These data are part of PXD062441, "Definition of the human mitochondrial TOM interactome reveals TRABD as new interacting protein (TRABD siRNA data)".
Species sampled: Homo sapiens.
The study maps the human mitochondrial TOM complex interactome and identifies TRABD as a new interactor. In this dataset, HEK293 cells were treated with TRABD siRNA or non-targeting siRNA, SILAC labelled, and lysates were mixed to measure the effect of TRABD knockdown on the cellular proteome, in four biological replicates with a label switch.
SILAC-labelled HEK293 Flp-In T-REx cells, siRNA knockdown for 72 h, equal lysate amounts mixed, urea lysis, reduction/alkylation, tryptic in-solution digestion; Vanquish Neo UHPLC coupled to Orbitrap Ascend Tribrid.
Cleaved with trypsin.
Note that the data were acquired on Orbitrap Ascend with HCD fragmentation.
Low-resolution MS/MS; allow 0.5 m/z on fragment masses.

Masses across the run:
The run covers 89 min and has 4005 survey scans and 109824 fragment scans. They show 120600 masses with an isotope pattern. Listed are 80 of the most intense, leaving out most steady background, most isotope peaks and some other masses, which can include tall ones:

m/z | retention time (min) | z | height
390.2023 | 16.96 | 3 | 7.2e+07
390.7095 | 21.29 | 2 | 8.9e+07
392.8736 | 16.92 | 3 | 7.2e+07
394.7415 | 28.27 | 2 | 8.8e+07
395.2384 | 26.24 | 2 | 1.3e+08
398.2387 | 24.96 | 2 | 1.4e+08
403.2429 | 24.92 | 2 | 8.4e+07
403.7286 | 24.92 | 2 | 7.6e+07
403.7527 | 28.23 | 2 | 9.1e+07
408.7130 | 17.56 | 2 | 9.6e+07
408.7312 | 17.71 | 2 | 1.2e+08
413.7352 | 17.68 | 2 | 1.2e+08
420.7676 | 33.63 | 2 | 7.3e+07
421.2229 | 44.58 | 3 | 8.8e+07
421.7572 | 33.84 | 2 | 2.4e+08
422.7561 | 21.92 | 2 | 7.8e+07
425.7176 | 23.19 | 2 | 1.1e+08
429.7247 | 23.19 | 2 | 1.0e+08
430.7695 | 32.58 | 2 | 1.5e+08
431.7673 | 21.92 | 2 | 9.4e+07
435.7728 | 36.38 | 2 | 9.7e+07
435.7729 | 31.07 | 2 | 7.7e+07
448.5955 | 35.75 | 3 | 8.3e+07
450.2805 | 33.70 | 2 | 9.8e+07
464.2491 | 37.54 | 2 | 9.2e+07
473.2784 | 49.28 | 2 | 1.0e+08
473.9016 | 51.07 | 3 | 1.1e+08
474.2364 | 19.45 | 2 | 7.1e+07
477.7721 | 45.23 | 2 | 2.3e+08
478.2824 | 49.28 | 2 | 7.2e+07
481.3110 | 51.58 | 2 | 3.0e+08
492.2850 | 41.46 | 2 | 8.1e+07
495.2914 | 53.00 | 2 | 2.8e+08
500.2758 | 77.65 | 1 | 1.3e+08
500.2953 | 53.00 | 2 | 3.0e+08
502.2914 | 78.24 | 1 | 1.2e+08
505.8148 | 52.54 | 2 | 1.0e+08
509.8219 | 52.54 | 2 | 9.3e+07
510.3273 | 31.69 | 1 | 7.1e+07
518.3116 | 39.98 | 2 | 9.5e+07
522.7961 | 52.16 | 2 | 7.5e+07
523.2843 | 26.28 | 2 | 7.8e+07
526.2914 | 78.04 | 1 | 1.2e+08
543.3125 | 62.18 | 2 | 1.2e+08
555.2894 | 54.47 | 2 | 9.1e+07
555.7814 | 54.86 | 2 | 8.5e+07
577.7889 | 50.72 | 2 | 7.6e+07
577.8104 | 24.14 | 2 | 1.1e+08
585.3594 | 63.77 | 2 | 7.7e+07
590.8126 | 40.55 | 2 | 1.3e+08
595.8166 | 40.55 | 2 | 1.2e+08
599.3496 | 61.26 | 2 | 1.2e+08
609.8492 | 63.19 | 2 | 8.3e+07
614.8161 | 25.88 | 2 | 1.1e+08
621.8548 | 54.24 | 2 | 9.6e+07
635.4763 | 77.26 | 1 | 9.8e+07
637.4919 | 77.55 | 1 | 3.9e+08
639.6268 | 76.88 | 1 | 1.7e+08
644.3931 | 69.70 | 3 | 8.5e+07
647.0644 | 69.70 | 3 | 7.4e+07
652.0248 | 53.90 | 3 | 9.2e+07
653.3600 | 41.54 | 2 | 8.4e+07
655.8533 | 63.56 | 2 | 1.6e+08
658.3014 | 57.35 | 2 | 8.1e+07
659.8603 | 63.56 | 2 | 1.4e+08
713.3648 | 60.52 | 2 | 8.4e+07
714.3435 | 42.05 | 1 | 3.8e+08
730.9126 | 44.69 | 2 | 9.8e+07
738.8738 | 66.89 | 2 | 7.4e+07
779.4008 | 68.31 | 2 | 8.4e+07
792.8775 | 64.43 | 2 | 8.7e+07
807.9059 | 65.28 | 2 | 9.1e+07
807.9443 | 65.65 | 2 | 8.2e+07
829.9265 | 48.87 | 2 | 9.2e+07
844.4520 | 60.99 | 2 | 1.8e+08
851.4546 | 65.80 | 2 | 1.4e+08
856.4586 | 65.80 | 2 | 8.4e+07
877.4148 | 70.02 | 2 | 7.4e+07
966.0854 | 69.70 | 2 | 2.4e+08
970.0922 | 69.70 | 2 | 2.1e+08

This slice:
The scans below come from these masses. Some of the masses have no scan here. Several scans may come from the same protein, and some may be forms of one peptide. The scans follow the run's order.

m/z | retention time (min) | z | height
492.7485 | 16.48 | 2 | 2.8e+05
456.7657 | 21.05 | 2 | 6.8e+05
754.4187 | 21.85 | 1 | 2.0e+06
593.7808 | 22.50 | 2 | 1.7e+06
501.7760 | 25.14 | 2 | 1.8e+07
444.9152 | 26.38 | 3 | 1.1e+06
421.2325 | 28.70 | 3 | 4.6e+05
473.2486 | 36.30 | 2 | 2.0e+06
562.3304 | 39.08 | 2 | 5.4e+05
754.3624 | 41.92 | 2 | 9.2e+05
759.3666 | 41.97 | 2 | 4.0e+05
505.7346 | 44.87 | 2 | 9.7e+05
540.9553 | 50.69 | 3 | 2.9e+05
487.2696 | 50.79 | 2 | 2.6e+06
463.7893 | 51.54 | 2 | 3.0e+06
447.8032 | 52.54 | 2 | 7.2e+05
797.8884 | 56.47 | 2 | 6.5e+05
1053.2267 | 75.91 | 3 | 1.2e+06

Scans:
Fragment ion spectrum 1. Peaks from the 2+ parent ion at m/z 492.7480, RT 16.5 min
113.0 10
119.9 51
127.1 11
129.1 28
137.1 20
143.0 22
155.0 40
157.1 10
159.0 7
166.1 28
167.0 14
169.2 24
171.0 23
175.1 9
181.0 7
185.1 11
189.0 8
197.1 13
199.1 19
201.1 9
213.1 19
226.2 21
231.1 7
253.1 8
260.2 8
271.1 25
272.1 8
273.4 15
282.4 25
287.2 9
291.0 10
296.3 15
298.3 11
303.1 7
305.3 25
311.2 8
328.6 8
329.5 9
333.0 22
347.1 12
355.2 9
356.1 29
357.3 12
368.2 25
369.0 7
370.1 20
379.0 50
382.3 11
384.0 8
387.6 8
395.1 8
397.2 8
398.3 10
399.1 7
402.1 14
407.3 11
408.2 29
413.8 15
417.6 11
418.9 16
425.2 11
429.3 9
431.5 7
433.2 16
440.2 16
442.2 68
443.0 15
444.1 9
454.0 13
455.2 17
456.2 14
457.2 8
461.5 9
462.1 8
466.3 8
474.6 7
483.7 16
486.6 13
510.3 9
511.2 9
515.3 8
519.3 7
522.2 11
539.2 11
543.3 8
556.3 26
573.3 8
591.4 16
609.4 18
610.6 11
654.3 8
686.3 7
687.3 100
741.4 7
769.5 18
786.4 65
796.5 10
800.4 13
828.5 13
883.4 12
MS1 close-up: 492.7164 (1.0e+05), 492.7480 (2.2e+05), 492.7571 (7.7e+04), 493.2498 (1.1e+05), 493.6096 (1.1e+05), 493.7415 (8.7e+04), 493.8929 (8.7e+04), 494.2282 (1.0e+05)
Potential peptides:
- TPVMNSEAK(+8.01), probability 99%
Protein: WD repeat-containing protein 43 (WDR43, Q15061)
Assigned peaks: 137.1 [y1-H2O] | 155.0 [y1] | 171.0 [a2] | 181.0 [b2-H2O] | 199.1 [b2] | 226.2 [y2] | 298.3 [b3] | 355.2 [y3] | 425.2 [y4-NH3] | 429.3 [b4] | 442.2 [y4] | 443.0 [y4 M+1] | 483.7 [precursor-H2O++] | 515.3 [a5] | 539.2 [y5-NH3] | 543.3 [b5] | 556.3 [y5] | 687.3 [y6] | 741.4 [b7-H2O] | 786.4 [y7] | 883.4 [y8]

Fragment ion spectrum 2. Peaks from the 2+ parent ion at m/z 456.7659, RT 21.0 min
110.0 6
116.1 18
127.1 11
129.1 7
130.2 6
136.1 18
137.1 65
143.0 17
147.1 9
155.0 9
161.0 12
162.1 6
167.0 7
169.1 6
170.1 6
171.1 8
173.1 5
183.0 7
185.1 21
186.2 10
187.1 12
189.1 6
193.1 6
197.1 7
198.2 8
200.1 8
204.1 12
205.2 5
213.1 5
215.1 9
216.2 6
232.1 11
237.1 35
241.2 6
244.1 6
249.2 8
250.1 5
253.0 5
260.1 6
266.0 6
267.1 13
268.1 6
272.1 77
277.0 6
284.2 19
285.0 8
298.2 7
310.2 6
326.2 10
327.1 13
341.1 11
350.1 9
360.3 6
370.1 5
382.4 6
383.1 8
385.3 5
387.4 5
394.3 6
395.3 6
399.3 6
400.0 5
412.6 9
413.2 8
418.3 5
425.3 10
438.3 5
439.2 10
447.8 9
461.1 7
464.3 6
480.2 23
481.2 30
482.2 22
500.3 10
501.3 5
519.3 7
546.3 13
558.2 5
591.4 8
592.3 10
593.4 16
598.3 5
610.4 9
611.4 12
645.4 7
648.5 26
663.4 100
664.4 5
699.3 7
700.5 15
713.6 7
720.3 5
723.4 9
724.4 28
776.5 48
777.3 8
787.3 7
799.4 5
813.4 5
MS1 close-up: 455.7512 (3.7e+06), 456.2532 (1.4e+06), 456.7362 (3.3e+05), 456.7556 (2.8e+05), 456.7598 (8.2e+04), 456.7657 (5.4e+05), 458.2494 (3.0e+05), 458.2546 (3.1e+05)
Potential peptides:
- K(+8.01)LYIDSR(+10.01), probability 99%
Protein: Vesicle-trafficking protein SEC22b (SEC22B, O75396)
Assigned peaks: 136.1 [Y immonium] | 185.1 [y1] | 232.1 [b2-H2O] | 272.1 [y2] | 385.3 [a3] | 395.3 [b3-H2O] | 413.2 [b3] | 447.8 [precursor-H2O++] | 500.3 [y4] | 645.4 [y5-H2O] | 663.4 [y5] | 664.4 [y5 M+1] | 776.5 [y6] | 777.3 [y6 M+1]

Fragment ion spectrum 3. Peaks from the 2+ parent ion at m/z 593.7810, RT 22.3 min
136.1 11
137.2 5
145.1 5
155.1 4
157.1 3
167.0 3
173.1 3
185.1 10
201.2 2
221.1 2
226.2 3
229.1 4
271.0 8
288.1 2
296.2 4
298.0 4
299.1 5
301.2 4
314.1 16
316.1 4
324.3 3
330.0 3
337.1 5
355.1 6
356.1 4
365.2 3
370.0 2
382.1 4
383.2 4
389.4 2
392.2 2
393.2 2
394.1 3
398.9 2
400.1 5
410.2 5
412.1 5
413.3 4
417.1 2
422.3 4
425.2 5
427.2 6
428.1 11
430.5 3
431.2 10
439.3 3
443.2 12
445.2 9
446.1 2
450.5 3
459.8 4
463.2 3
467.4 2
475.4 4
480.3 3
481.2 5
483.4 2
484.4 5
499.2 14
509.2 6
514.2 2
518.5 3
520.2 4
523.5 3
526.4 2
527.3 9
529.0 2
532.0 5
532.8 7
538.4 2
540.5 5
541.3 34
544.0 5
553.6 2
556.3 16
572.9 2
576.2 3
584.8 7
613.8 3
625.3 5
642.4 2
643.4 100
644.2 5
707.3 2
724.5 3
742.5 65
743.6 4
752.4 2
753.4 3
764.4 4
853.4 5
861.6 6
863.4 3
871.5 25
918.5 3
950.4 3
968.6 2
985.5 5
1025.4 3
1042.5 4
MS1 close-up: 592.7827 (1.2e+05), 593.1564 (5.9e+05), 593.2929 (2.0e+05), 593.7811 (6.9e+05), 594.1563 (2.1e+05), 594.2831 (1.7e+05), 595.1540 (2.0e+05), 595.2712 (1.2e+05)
Potential peptides:
- SGGNEVSIEER(+10.01), probability 99%
Protein: WD repeat-containing protein 43 (WDR43, Q15061)
Assigned peaks: 145.1 [b2] | 185.1 [y1] | 296.2 [y2-H2O] | 299.1 [b4-NH3] | 314.1 [y2] | 316.1 [b4] | 425.2 [y3-H2O] | 428.1 [b5-NH3] | 443.2 [y3] | 445.2 [b5] | 446.1 [b5 M+1] | 527.3 [b6-NH3] | 541.3 [y10-H2O++] | 556.3 [y4] | 625.3 [y5-H2O] | 643.4 [y5] | 644.2 [y5 M+1] | 742.5 [y6] | 743.6 [y6 M+1] | 853.4 [y7-H2O] | 871.5 [y7] | 1042.5 [y9]

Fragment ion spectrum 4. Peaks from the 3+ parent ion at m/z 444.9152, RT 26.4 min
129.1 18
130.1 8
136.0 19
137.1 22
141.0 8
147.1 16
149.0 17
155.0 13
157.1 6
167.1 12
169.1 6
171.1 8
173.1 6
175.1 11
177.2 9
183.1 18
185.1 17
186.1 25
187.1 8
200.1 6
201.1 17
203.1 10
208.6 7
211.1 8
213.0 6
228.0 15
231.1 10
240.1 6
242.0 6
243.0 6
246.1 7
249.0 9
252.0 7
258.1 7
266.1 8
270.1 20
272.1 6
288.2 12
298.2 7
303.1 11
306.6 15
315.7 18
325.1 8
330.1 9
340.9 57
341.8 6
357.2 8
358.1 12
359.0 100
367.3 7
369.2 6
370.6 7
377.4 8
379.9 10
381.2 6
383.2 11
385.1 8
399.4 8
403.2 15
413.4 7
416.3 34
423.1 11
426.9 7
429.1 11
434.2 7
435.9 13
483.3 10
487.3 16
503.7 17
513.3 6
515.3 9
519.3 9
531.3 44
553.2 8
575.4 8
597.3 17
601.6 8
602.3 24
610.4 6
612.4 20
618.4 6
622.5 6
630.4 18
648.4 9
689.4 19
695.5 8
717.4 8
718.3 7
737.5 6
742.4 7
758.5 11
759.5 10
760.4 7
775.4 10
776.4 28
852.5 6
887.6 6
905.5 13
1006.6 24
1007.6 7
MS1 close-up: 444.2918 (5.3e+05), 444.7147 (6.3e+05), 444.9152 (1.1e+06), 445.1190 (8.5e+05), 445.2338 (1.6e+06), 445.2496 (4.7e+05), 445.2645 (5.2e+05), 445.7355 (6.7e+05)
Potential peptides:
- LNVTEQEK(+8.01)IDK(+8.01), probability 99%
Protein: Alpha-enolase (ENO1, P06733)
Assigned peaks: 137.1 [y1-H2O] | 155.0 [y1] | 200.1 [a2] | 211.1 [b2-NH3 or y5-H2O+++] | 228.0 [b2] | 252.0 [y2-H2O] | 270.1 [y2] | 383.2 [y3] | 503.7 [y8++] | 519.3 [y4] | 553.2 [y9++] | 610.4 [y10++] | 648.4 [y5] | 776.4 [y6] | 905.5 [y7] | 1006.6 [y8] | 1007.6 [y8 M+1]

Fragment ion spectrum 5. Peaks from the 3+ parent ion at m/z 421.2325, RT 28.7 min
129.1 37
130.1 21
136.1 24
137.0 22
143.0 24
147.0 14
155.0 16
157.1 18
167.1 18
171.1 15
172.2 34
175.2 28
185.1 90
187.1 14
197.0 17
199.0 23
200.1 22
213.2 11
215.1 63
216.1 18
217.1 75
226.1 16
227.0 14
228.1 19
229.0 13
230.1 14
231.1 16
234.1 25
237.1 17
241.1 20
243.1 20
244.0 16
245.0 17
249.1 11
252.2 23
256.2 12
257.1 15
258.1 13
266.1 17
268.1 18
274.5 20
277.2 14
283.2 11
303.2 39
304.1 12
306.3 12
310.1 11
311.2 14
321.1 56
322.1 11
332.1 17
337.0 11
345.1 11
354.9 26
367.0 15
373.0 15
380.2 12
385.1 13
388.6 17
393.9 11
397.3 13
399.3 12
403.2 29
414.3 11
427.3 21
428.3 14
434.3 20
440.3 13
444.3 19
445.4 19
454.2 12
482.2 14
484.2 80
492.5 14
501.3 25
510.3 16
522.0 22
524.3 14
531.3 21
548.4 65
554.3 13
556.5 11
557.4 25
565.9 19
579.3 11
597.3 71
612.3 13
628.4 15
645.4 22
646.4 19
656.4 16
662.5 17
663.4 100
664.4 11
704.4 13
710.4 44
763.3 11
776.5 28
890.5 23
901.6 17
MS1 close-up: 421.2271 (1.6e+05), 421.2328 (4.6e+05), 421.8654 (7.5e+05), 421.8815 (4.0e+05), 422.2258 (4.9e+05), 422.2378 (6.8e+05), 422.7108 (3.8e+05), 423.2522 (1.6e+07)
Potential peptides:
- LEENIDNIK(+8.01)R(+10.01), probability 99%
Protein: DNA repair protein RAD50 (RAD50, Q92878)
Assigned peaks: 167.1 [y1-H2O] | 185.1 [y1] | 215.1 [a2] | 243.1 [b2] | 303.2 [y2-H2O] | 321.1 [y2] | 434.3 [y3] | 510.3 [y8++] | 548.4 [y4] | 663.4 [y5] | 664.4 [y5 M+1] | 776.5 [y6] | 890.5 [y7]

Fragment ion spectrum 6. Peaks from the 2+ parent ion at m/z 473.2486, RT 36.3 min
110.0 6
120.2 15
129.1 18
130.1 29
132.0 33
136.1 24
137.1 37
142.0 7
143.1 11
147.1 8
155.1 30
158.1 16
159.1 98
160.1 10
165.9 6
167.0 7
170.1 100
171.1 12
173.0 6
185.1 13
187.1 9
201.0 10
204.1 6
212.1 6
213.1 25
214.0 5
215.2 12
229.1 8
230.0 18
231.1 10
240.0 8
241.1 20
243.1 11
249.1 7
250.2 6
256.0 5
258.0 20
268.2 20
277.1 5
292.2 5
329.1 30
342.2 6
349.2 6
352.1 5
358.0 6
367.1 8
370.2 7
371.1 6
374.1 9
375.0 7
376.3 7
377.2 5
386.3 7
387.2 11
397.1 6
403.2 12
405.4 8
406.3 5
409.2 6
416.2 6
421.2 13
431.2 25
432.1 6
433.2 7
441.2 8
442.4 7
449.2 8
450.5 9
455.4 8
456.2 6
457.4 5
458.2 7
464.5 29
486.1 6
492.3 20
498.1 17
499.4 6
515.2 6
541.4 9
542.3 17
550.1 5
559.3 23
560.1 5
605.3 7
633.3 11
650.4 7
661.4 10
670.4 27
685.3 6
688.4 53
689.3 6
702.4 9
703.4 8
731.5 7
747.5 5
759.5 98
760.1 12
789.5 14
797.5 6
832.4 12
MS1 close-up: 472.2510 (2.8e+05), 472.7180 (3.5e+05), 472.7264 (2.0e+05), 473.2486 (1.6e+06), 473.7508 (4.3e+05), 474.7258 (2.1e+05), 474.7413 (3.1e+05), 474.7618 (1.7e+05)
Potential peptides:
- WAEQYLK(+8.01), probability 99%
Protein: Endoplasmic reticulum resident protein 29 (ERP29, P30040)
Assigned peaks: 136.1 [Y immonium] | 137.1 [y1-H2O] | 155.1 [y1] | 230.0 [a2] | 240.0 [b2-H2O] | 258.0 [b2] | 268.2 [y2] | 387.2 [b3] | 431.2 [y3] | 432.1 [y3 M+1] | 498.1 [b4-NH3] | 515.2 [b4] | 542.3 [y4-NH3] | 559.3 [y4] | 688.4 [y5] | 689.3 [y5 M+1] | 759.5 [y6]

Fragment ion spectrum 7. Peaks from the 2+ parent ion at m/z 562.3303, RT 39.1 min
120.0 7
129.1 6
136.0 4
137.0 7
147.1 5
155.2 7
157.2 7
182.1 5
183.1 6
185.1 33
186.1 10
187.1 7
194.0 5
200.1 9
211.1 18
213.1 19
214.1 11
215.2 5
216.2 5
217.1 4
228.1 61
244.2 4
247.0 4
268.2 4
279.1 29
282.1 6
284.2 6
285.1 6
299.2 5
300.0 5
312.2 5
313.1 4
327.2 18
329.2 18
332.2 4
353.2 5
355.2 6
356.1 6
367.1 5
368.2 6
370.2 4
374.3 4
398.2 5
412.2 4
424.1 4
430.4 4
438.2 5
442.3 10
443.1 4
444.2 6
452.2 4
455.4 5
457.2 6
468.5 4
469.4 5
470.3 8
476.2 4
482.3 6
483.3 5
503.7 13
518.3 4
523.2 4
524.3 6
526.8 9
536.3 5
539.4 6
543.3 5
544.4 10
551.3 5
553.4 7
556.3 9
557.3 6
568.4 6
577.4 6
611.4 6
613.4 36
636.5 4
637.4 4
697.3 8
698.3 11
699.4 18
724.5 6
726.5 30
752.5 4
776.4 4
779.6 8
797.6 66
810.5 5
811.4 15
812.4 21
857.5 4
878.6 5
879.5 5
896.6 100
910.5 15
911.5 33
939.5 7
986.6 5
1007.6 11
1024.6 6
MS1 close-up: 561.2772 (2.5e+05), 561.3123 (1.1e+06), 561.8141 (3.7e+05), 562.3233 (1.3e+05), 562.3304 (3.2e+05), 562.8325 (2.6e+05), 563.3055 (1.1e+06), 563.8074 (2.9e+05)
Potential peptides:
- VQVALGNISSK(+8.01), probability 99%
Protein: Dynactin subunit 3 (DCTN3, O75935)
Assigned peaks: 155.2 [y1] | 200.1 [a2] | 211.1 [b2-NH3] | 228.1 [b2] | 299.2 [a3] | 312.2 [y3-NH3] | 327.2 [b3] | 329.2 [y3] | 398.2 [b4] | 442.3 [y4] | 443.1 [y4 M+1] | 556.3 [y5] | 568.4 [b6] | 613.4 [y6] | 726.5 [y7] | 779.6 [y8-H2O] | 797.6 [y8] | 878.6 [y9-H2O] | 896.6 [y9] | 1007.6 [y10-NH3] | 1024.6 [y10]

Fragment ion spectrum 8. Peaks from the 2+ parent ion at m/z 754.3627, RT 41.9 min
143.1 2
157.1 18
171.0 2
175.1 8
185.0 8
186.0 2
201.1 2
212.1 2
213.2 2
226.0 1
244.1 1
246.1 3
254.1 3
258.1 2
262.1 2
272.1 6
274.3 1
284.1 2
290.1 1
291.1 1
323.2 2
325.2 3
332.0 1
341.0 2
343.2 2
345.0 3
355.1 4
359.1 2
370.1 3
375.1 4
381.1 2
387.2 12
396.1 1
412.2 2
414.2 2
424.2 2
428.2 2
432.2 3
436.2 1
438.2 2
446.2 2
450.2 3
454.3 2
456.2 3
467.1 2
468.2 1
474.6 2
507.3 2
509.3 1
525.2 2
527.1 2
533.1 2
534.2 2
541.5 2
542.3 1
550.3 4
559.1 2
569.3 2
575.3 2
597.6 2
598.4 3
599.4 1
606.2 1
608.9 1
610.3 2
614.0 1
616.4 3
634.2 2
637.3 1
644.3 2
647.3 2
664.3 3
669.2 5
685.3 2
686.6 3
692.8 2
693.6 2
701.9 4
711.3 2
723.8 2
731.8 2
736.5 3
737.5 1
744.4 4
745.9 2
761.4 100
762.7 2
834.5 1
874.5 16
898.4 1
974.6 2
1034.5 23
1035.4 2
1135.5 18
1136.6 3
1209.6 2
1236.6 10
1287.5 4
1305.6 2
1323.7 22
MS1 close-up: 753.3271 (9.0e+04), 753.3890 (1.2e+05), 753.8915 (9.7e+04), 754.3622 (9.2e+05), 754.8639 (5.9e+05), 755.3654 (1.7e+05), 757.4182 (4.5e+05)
Potential peptides:
- AISTTC(+57.02)IPNYPDR, probability 99%
Protein: Phosducin-like protein 3 (PDCL3, Q9H2J4)
Assigned peaks: 157.1 [y1-H2O or a2] | 175.1 [y1] | 185.0 [b2] | 254.1 [b3-H2O] | 355.1 [b4-H2O] | 370.1 [y3-NH3] | 381.1 [y6++] | 387.2 [y3] | 456.2 [b5-H2O] | 550.3 [y4] | 647.3 [y5-NH3] | 664.3 [y5] | 744.4 [y6-NH3] | 761.4 [y6] | 874.5 [y7] | 1034.5 [y8] | 1035.4 [y8 M+1] | 1135.5 [y9] | 1136.6 [y9 M+1] | 1236.6 [y10] | 1323.7 [y11]

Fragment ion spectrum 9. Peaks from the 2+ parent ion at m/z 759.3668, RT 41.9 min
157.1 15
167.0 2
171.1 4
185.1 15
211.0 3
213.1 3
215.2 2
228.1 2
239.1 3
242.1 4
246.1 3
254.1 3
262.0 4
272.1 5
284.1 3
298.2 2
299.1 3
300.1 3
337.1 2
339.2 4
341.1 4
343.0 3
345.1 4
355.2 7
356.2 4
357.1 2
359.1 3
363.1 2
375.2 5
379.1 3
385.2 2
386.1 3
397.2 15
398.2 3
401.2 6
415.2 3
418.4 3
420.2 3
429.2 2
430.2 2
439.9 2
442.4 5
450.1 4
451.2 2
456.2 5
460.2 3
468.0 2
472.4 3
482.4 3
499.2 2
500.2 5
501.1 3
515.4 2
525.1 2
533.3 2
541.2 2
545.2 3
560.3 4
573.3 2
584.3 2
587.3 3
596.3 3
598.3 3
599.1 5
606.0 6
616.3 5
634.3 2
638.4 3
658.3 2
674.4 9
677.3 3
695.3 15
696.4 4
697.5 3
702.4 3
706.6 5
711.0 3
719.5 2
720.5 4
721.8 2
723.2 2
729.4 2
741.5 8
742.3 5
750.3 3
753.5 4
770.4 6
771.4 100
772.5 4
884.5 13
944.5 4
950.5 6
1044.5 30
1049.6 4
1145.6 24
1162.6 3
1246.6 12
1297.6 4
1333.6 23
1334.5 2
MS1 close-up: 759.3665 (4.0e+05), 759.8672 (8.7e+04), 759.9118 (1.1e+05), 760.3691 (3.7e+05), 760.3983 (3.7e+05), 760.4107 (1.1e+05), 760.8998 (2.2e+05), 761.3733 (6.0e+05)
Compared with scan 8, this peptide measures about 10.01 Da heavier. Shifted by that mass: scan 8's y3 to 397.2, y4 to 560.3, y5 to 674.4, y6 to 771.4, y7 to 884.5.
Potential peptides:
- AISTTC(+57.02)IPNYPDR(+10.01), probability 99%
Protein: Phosducin-like protein 3 (PDCL3, Q9H2J4)
Assigned peaks: 157.1 [a2] | 185.1 [y1 or b2] | 254.1 [b3-H2O] | 272.1 [b3] | 300.1 [y2] | 355.2 [b4-H2O] | 397.2 [y3] | 398.2 [y3 M+1] | 456.2 [b5-H2O] | 560.3 [y4] | 616.3 [b6-H2O] | 634.3 [b6] | 674.4 [y5] | 729.4 [b7-H2O] | 753.5 [y6-H2O] | 771.4 [y6] | 772.5 [y6 M+1] | 884.5 [y7] | 1044.5 [y8] | 1145.6 [y9] | 1246.6 [y10] | 1333.6 [y11 or b12]

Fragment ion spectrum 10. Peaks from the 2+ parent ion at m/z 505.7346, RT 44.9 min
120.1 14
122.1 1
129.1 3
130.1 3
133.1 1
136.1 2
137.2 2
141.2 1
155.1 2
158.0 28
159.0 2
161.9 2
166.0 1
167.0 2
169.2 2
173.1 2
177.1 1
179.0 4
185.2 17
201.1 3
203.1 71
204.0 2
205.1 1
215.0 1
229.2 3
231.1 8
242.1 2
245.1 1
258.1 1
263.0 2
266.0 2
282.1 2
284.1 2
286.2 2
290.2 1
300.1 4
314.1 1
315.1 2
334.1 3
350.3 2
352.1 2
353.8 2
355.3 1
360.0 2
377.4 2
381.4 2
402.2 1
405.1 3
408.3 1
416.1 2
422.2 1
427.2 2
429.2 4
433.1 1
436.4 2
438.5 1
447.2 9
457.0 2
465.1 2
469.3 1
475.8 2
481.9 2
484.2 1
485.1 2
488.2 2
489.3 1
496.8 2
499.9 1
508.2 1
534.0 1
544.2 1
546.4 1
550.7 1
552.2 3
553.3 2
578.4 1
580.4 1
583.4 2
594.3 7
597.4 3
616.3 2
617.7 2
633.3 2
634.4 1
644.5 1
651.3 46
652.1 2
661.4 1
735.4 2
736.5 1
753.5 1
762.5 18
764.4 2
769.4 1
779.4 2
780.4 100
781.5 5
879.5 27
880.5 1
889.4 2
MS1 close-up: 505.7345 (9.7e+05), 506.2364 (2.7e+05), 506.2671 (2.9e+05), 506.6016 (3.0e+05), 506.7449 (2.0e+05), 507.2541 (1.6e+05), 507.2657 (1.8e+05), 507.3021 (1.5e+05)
Potential peptides:
- MVEGFFDR(+10.01), probability 99%
Protein: Glutamate dehydrogenase 1, mitochondrial (GLUD1, P00367) (or a close relative)
Assigned peaks: 120.1 [F immonium] | 185.2 [y1] | 203.1 [a2] | 231.1 [b2] | 282.1 [y2-H2O] | 300.1 [y2] | 429.2 [y3-H2O] | 447.2 [y3] | 594.3 [y4] | 651.3 [y5] | 762.5 [y6-H2O] | 780.4 [y6] | 781.5 [y6 M+1] | 879.5 [y7] | 880.5 [y7 M+1]

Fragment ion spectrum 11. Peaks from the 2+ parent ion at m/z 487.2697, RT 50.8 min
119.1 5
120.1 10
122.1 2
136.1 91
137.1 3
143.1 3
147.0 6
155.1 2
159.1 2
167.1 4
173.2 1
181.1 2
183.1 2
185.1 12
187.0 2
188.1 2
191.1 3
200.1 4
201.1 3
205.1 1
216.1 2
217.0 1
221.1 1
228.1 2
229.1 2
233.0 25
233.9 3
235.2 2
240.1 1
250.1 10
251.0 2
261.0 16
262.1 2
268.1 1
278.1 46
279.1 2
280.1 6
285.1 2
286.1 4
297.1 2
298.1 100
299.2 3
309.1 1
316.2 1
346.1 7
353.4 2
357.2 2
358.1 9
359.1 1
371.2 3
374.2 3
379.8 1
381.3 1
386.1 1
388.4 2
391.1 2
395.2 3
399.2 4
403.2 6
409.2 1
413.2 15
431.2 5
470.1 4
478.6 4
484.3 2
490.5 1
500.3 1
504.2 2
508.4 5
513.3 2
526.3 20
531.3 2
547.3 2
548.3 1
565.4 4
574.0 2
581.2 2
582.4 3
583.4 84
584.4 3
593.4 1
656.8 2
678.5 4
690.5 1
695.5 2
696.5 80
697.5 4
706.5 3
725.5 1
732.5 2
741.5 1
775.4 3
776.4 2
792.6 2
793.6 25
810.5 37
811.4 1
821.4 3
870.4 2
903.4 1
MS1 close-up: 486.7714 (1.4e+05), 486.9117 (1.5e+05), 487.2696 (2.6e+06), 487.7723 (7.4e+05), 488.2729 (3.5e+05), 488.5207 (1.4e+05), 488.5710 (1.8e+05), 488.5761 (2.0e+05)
Potential peptides:
- YNLGLDLR(+10.01), probability 99%
Protein: Glutamate dehydrogenase 1, mitochondrial (GLUD1, P00367) (or a close relative)
Assigned peaks: 167.1 [y1-H2O] | 185.1 [y1] | 250.1 [a2] | 261.0 [b2-NH3] | 278.1 [b2] | 280.1 [y2-H2O] | 298.1 [y2] | 374.2 [b3-NH3] | 391.1 [b3] | 395.2 [y3-H2O] | 413.2 [y3] | 431.2 [b4-NH3] | 508.4 [y4-H2O] | 526.3 [y4] | 565.4 [y5-H2O] | 583.4 [y5] | 584.4 [y5 M+1] | 678.5 [y6-H2O] | 696.5 [y6] | 697.5 [y6 M+1] | 810.5 [y7] | 811.4 [y7 M+1]

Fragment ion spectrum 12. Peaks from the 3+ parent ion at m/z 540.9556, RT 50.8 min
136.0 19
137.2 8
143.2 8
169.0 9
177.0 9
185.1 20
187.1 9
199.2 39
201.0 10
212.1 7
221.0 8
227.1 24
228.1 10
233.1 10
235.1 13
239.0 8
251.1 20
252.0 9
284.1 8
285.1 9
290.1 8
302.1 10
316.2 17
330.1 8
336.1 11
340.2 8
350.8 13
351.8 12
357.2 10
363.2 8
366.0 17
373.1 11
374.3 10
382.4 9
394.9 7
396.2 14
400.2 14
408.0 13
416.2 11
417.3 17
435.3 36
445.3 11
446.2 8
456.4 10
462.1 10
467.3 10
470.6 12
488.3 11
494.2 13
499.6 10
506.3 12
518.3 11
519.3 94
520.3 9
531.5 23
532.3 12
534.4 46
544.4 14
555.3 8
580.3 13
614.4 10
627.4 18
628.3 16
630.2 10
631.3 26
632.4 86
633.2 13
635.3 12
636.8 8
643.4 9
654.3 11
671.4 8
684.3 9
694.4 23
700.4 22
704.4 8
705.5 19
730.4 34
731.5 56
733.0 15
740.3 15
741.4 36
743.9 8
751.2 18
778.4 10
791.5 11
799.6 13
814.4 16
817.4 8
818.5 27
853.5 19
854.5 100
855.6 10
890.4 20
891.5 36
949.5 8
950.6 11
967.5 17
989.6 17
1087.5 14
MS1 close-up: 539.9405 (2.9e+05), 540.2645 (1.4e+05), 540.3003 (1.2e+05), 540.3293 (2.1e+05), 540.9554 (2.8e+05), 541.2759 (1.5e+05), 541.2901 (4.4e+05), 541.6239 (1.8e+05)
Potential peptides:
- VPTHVPVC(+57.02)VLGNYR(+10.01), probability 99%
Protein: Rab-like protein 6 (RABL6, Q3YEC7)
Assigned peaks: 136.0 [Y immonium] | 185.1 [y1] | 316.2 [b6++] | 330.1 [y2-H2O] | 435.3 [b4] | 519.3 [y4] | 520.3 [y4 M+1] | 534.4 [b5] | 544.4 [y9++] | 580.3 [b11++] | 631.3 [b6] | 632.4 [y5] | 633.2 [y5 M+1] | 730.4 [b7] | 731.5 [y6] | 890.4 [b8] | 891.5 [y7] | 989.6 [b9] | 1087.5 [y9]

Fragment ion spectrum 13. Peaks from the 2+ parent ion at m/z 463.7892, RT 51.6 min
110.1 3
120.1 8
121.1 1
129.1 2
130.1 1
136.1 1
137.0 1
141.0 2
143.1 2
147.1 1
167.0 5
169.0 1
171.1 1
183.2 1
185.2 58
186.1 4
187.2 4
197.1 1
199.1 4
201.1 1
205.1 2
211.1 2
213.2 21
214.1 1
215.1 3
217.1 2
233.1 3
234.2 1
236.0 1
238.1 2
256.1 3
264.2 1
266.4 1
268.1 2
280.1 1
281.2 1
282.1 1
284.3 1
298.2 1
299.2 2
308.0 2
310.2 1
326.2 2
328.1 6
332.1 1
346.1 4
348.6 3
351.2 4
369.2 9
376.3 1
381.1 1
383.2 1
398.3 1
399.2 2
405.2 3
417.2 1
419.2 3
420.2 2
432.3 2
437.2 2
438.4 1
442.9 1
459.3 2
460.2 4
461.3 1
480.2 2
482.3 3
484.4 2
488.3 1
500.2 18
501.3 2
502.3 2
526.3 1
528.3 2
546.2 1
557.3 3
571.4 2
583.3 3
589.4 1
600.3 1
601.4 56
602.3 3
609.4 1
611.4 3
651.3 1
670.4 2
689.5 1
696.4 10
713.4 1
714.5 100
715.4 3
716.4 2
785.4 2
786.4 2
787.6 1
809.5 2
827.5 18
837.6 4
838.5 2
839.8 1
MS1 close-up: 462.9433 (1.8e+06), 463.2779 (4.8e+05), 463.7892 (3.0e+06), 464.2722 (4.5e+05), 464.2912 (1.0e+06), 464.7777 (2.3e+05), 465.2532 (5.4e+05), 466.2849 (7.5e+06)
Potential peptides:
- VLLTMIAR(+10.01), probability 99%
Protein: Vesicle-trafficking protein SEC22b (SEC22B, O75396)
Assigned peaks: 185.2 [y1 or a2] | 213.2 [b2] | 238.1 [y2-H2O] | 256.1 [y2] | 351.2 [y3-H2O] | 369.2 [y3] | 482.3 [y4-H2O] | 500.2 [y4] | 501.3 [y4 M+1] | 583.3 [y5-H2O] | 601.4 [y5] | 602.3 [y5 M+1] | 696.4 [y6-H2O] | 714.5 [y6] | 715.4 [y6 M+1] | 809.5 [y7-H2O] | 827.5 [y7]

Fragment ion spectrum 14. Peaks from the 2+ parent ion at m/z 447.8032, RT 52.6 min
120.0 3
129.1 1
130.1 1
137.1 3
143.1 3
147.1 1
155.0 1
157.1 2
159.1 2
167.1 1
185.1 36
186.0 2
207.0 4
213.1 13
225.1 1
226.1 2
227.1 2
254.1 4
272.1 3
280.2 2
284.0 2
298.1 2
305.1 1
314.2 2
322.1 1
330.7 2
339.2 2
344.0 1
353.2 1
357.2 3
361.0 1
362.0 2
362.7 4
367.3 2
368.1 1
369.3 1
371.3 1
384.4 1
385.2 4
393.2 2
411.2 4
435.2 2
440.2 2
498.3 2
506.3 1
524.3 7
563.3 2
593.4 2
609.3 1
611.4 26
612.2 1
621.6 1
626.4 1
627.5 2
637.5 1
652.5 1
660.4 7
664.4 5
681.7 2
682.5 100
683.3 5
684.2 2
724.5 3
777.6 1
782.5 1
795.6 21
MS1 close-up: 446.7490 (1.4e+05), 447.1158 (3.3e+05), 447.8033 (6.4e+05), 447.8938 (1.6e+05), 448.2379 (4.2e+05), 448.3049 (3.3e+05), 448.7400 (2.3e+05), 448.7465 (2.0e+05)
Potential peptides:
- VLASLIIR(+10.01), probability 99%
Protein: DNA repair protein RAD50 (RAD50, Q92878)
Assigned peaks: 185.1 [y1 or a2] | 213.1 [b2] | 280.2 [y2-H2O] | 298.1 [y2] | 411.2 [y3] | 524.3 [y4] | 611.4 [y5] | 664.4 [y6-H2O] | 682.5 [y6] | 683.3 [y6 M+1] | 795.6 [y7]

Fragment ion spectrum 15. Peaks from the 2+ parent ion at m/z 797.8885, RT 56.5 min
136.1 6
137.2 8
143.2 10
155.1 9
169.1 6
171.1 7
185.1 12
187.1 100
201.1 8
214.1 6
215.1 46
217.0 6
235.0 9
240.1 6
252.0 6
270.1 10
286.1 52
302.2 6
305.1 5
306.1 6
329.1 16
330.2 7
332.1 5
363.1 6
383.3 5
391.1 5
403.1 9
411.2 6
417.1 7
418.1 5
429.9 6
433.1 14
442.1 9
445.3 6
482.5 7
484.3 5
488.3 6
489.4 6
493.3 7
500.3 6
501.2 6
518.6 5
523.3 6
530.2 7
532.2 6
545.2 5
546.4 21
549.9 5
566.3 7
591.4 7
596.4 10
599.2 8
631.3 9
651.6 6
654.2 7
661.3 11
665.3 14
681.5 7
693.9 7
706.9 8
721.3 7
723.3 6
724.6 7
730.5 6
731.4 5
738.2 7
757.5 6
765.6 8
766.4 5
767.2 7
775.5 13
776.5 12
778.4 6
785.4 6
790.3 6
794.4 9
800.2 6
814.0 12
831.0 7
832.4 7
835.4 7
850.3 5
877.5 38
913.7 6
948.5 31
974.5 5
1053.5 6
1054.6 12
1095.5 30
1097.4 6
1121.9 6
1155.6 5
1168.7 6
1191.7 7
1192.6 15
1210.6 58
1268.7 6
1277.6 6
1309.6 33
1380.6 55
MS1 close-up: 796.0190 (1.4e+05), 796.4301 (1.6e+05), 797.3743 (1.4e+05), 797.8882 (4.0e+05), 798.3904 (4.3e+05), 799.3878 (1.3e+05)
Potential peptides:
- TIAVDFASEDIYDK(+8.01), probability 99%
Protein: Very-long-chain 3-oxoacyl-CoA reductase (HSD17B12, Q53GQ0)
Assigned peaks: 136.1 [Y immonium] | 137.2 [y1-H2O] | 155.1 [y1] | 187.1 [a2] | 215.1 [b2] | 270.1 [y2] | 286.1 [b3] | 433.1 [y3] | 500.3 [b5] | 546.4 [y4] | 661.3 [y5] | 790.3 [y6] | 877.5 [y7] | 948.5 [y8] | 1095.5 [y9] | 1192.6 [y10-H2O] | 1210.6 [y10] | 1309.6 [y11] | 1380.6 [y12]

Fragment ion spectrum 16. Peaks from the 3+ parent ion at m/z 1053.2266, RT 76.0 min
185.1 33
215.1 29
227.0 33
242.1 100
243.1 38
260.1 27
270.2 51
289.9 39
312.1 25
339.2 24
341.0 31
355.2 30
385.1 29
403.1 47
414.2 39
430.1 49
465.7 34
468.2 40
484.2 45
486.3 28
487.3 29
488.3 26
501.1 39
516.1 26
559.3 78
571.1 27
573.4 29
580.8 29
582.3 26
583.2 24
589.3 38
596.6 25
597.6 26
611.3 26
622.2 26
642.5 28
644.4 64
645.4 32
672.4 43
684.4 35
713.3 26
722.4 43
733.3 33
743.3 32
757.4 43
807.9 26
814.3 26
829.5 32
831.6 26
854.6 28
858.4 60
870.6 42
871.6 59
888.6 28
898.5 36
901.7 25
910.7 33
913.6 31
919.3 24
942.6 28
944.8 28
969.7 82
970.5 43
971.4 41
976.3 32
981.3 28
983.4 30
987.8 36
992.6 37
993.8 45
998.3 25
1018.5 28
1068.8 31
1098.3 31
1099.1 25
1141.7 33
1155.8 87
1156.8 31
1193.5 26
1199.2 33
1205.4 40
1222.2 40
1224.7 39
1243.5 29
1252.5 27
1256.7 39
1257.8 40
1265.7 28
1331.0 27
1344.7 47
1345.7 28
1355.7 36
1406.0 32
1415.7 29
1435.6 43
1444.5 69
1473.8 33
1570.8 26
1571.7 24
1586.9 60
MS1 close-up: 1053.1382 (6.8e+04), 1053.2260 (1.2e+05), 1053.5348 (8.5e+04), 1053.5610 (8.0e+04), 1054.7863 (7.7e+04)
Potential peptides: no peptide assigned

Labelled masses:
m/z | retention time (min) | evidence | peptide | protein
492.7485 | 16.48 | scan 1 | TPVMNSEAK(+8.01) | WDR43
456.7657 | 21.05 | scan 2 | K(+8.01)LYIDSR(+10.01) | SEC22B
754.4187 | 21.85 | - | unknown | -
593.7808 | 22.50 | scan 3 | SGGNEVSIEER(+10.01) | WDR43
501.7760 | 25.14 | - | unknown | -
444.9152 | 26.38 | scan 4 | LNVTEQEK(+8.01)IDK(+8.01) | ENO1
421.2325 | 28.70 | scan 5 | LEENIDNIK(+8.01)R(+10.01) | RAD50
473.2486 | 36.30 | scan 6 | WAEQYLK(+8.01) | ERP29
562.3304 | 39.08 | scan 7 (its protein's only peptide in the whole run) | VQVALGNISSK(+8.01) | DCTN3 (rests on one peptide)
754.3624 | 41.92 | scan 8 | AISTTC(+57.02)IPNYPDR | PDCL3
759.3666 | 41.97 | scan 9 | AISTTC(+57.02)IPNYPDR(+10.01) | PDCL3
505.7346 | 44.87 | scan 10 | MVEGFFDR(+10.01) | GLUD1 (or a close relative)
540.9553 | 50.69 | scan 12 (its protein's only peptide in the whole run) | VPTHVPVC(+57.02)VLGNYR(+10.01) | RABL6 (rests on one peptide)
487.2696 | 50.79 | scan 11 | YNLGLDLR(+10.01) | GLUD1 (or a close relative)
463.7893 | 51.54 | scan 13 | VLLTMIAR(+10.01) | SEC22B
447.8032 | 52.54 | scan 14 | VLASLIIR(+10.01) | RAD50
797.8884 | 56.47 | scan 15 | TIAVDFASEDIYDK(+8.01) | HSD17B12
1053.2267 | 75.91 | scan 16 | unknown | -

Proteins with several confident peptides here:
- Scans 1 and 3: 2 peptides of WD repeat-containing protein 43 (WDR43, Q15061). These scans cover residues 394-402 and 431-441 of its 677 residues.
- Scans 2 and 13: 2 peptides of Vesicle-trafficking protein SEC22b (SEC22B, O75396). These scans cover residues 2-9 and 124-130 of its 215 residues.
- Scans 5 and 14: 2 peptides of DNA repair protein RAD50 (RAD50, Q92878). These scans cover residues 1060-1069 and 1207-1214 of its 1312 residues.
- Scans 10 and 11: 2 peptides of Glutamate dehydrogenase 1, mitochondrial (GLUD1, P00367). These scans cover residues 69-76 and 528-535 of its 558 residues. Each could also come from a close relative.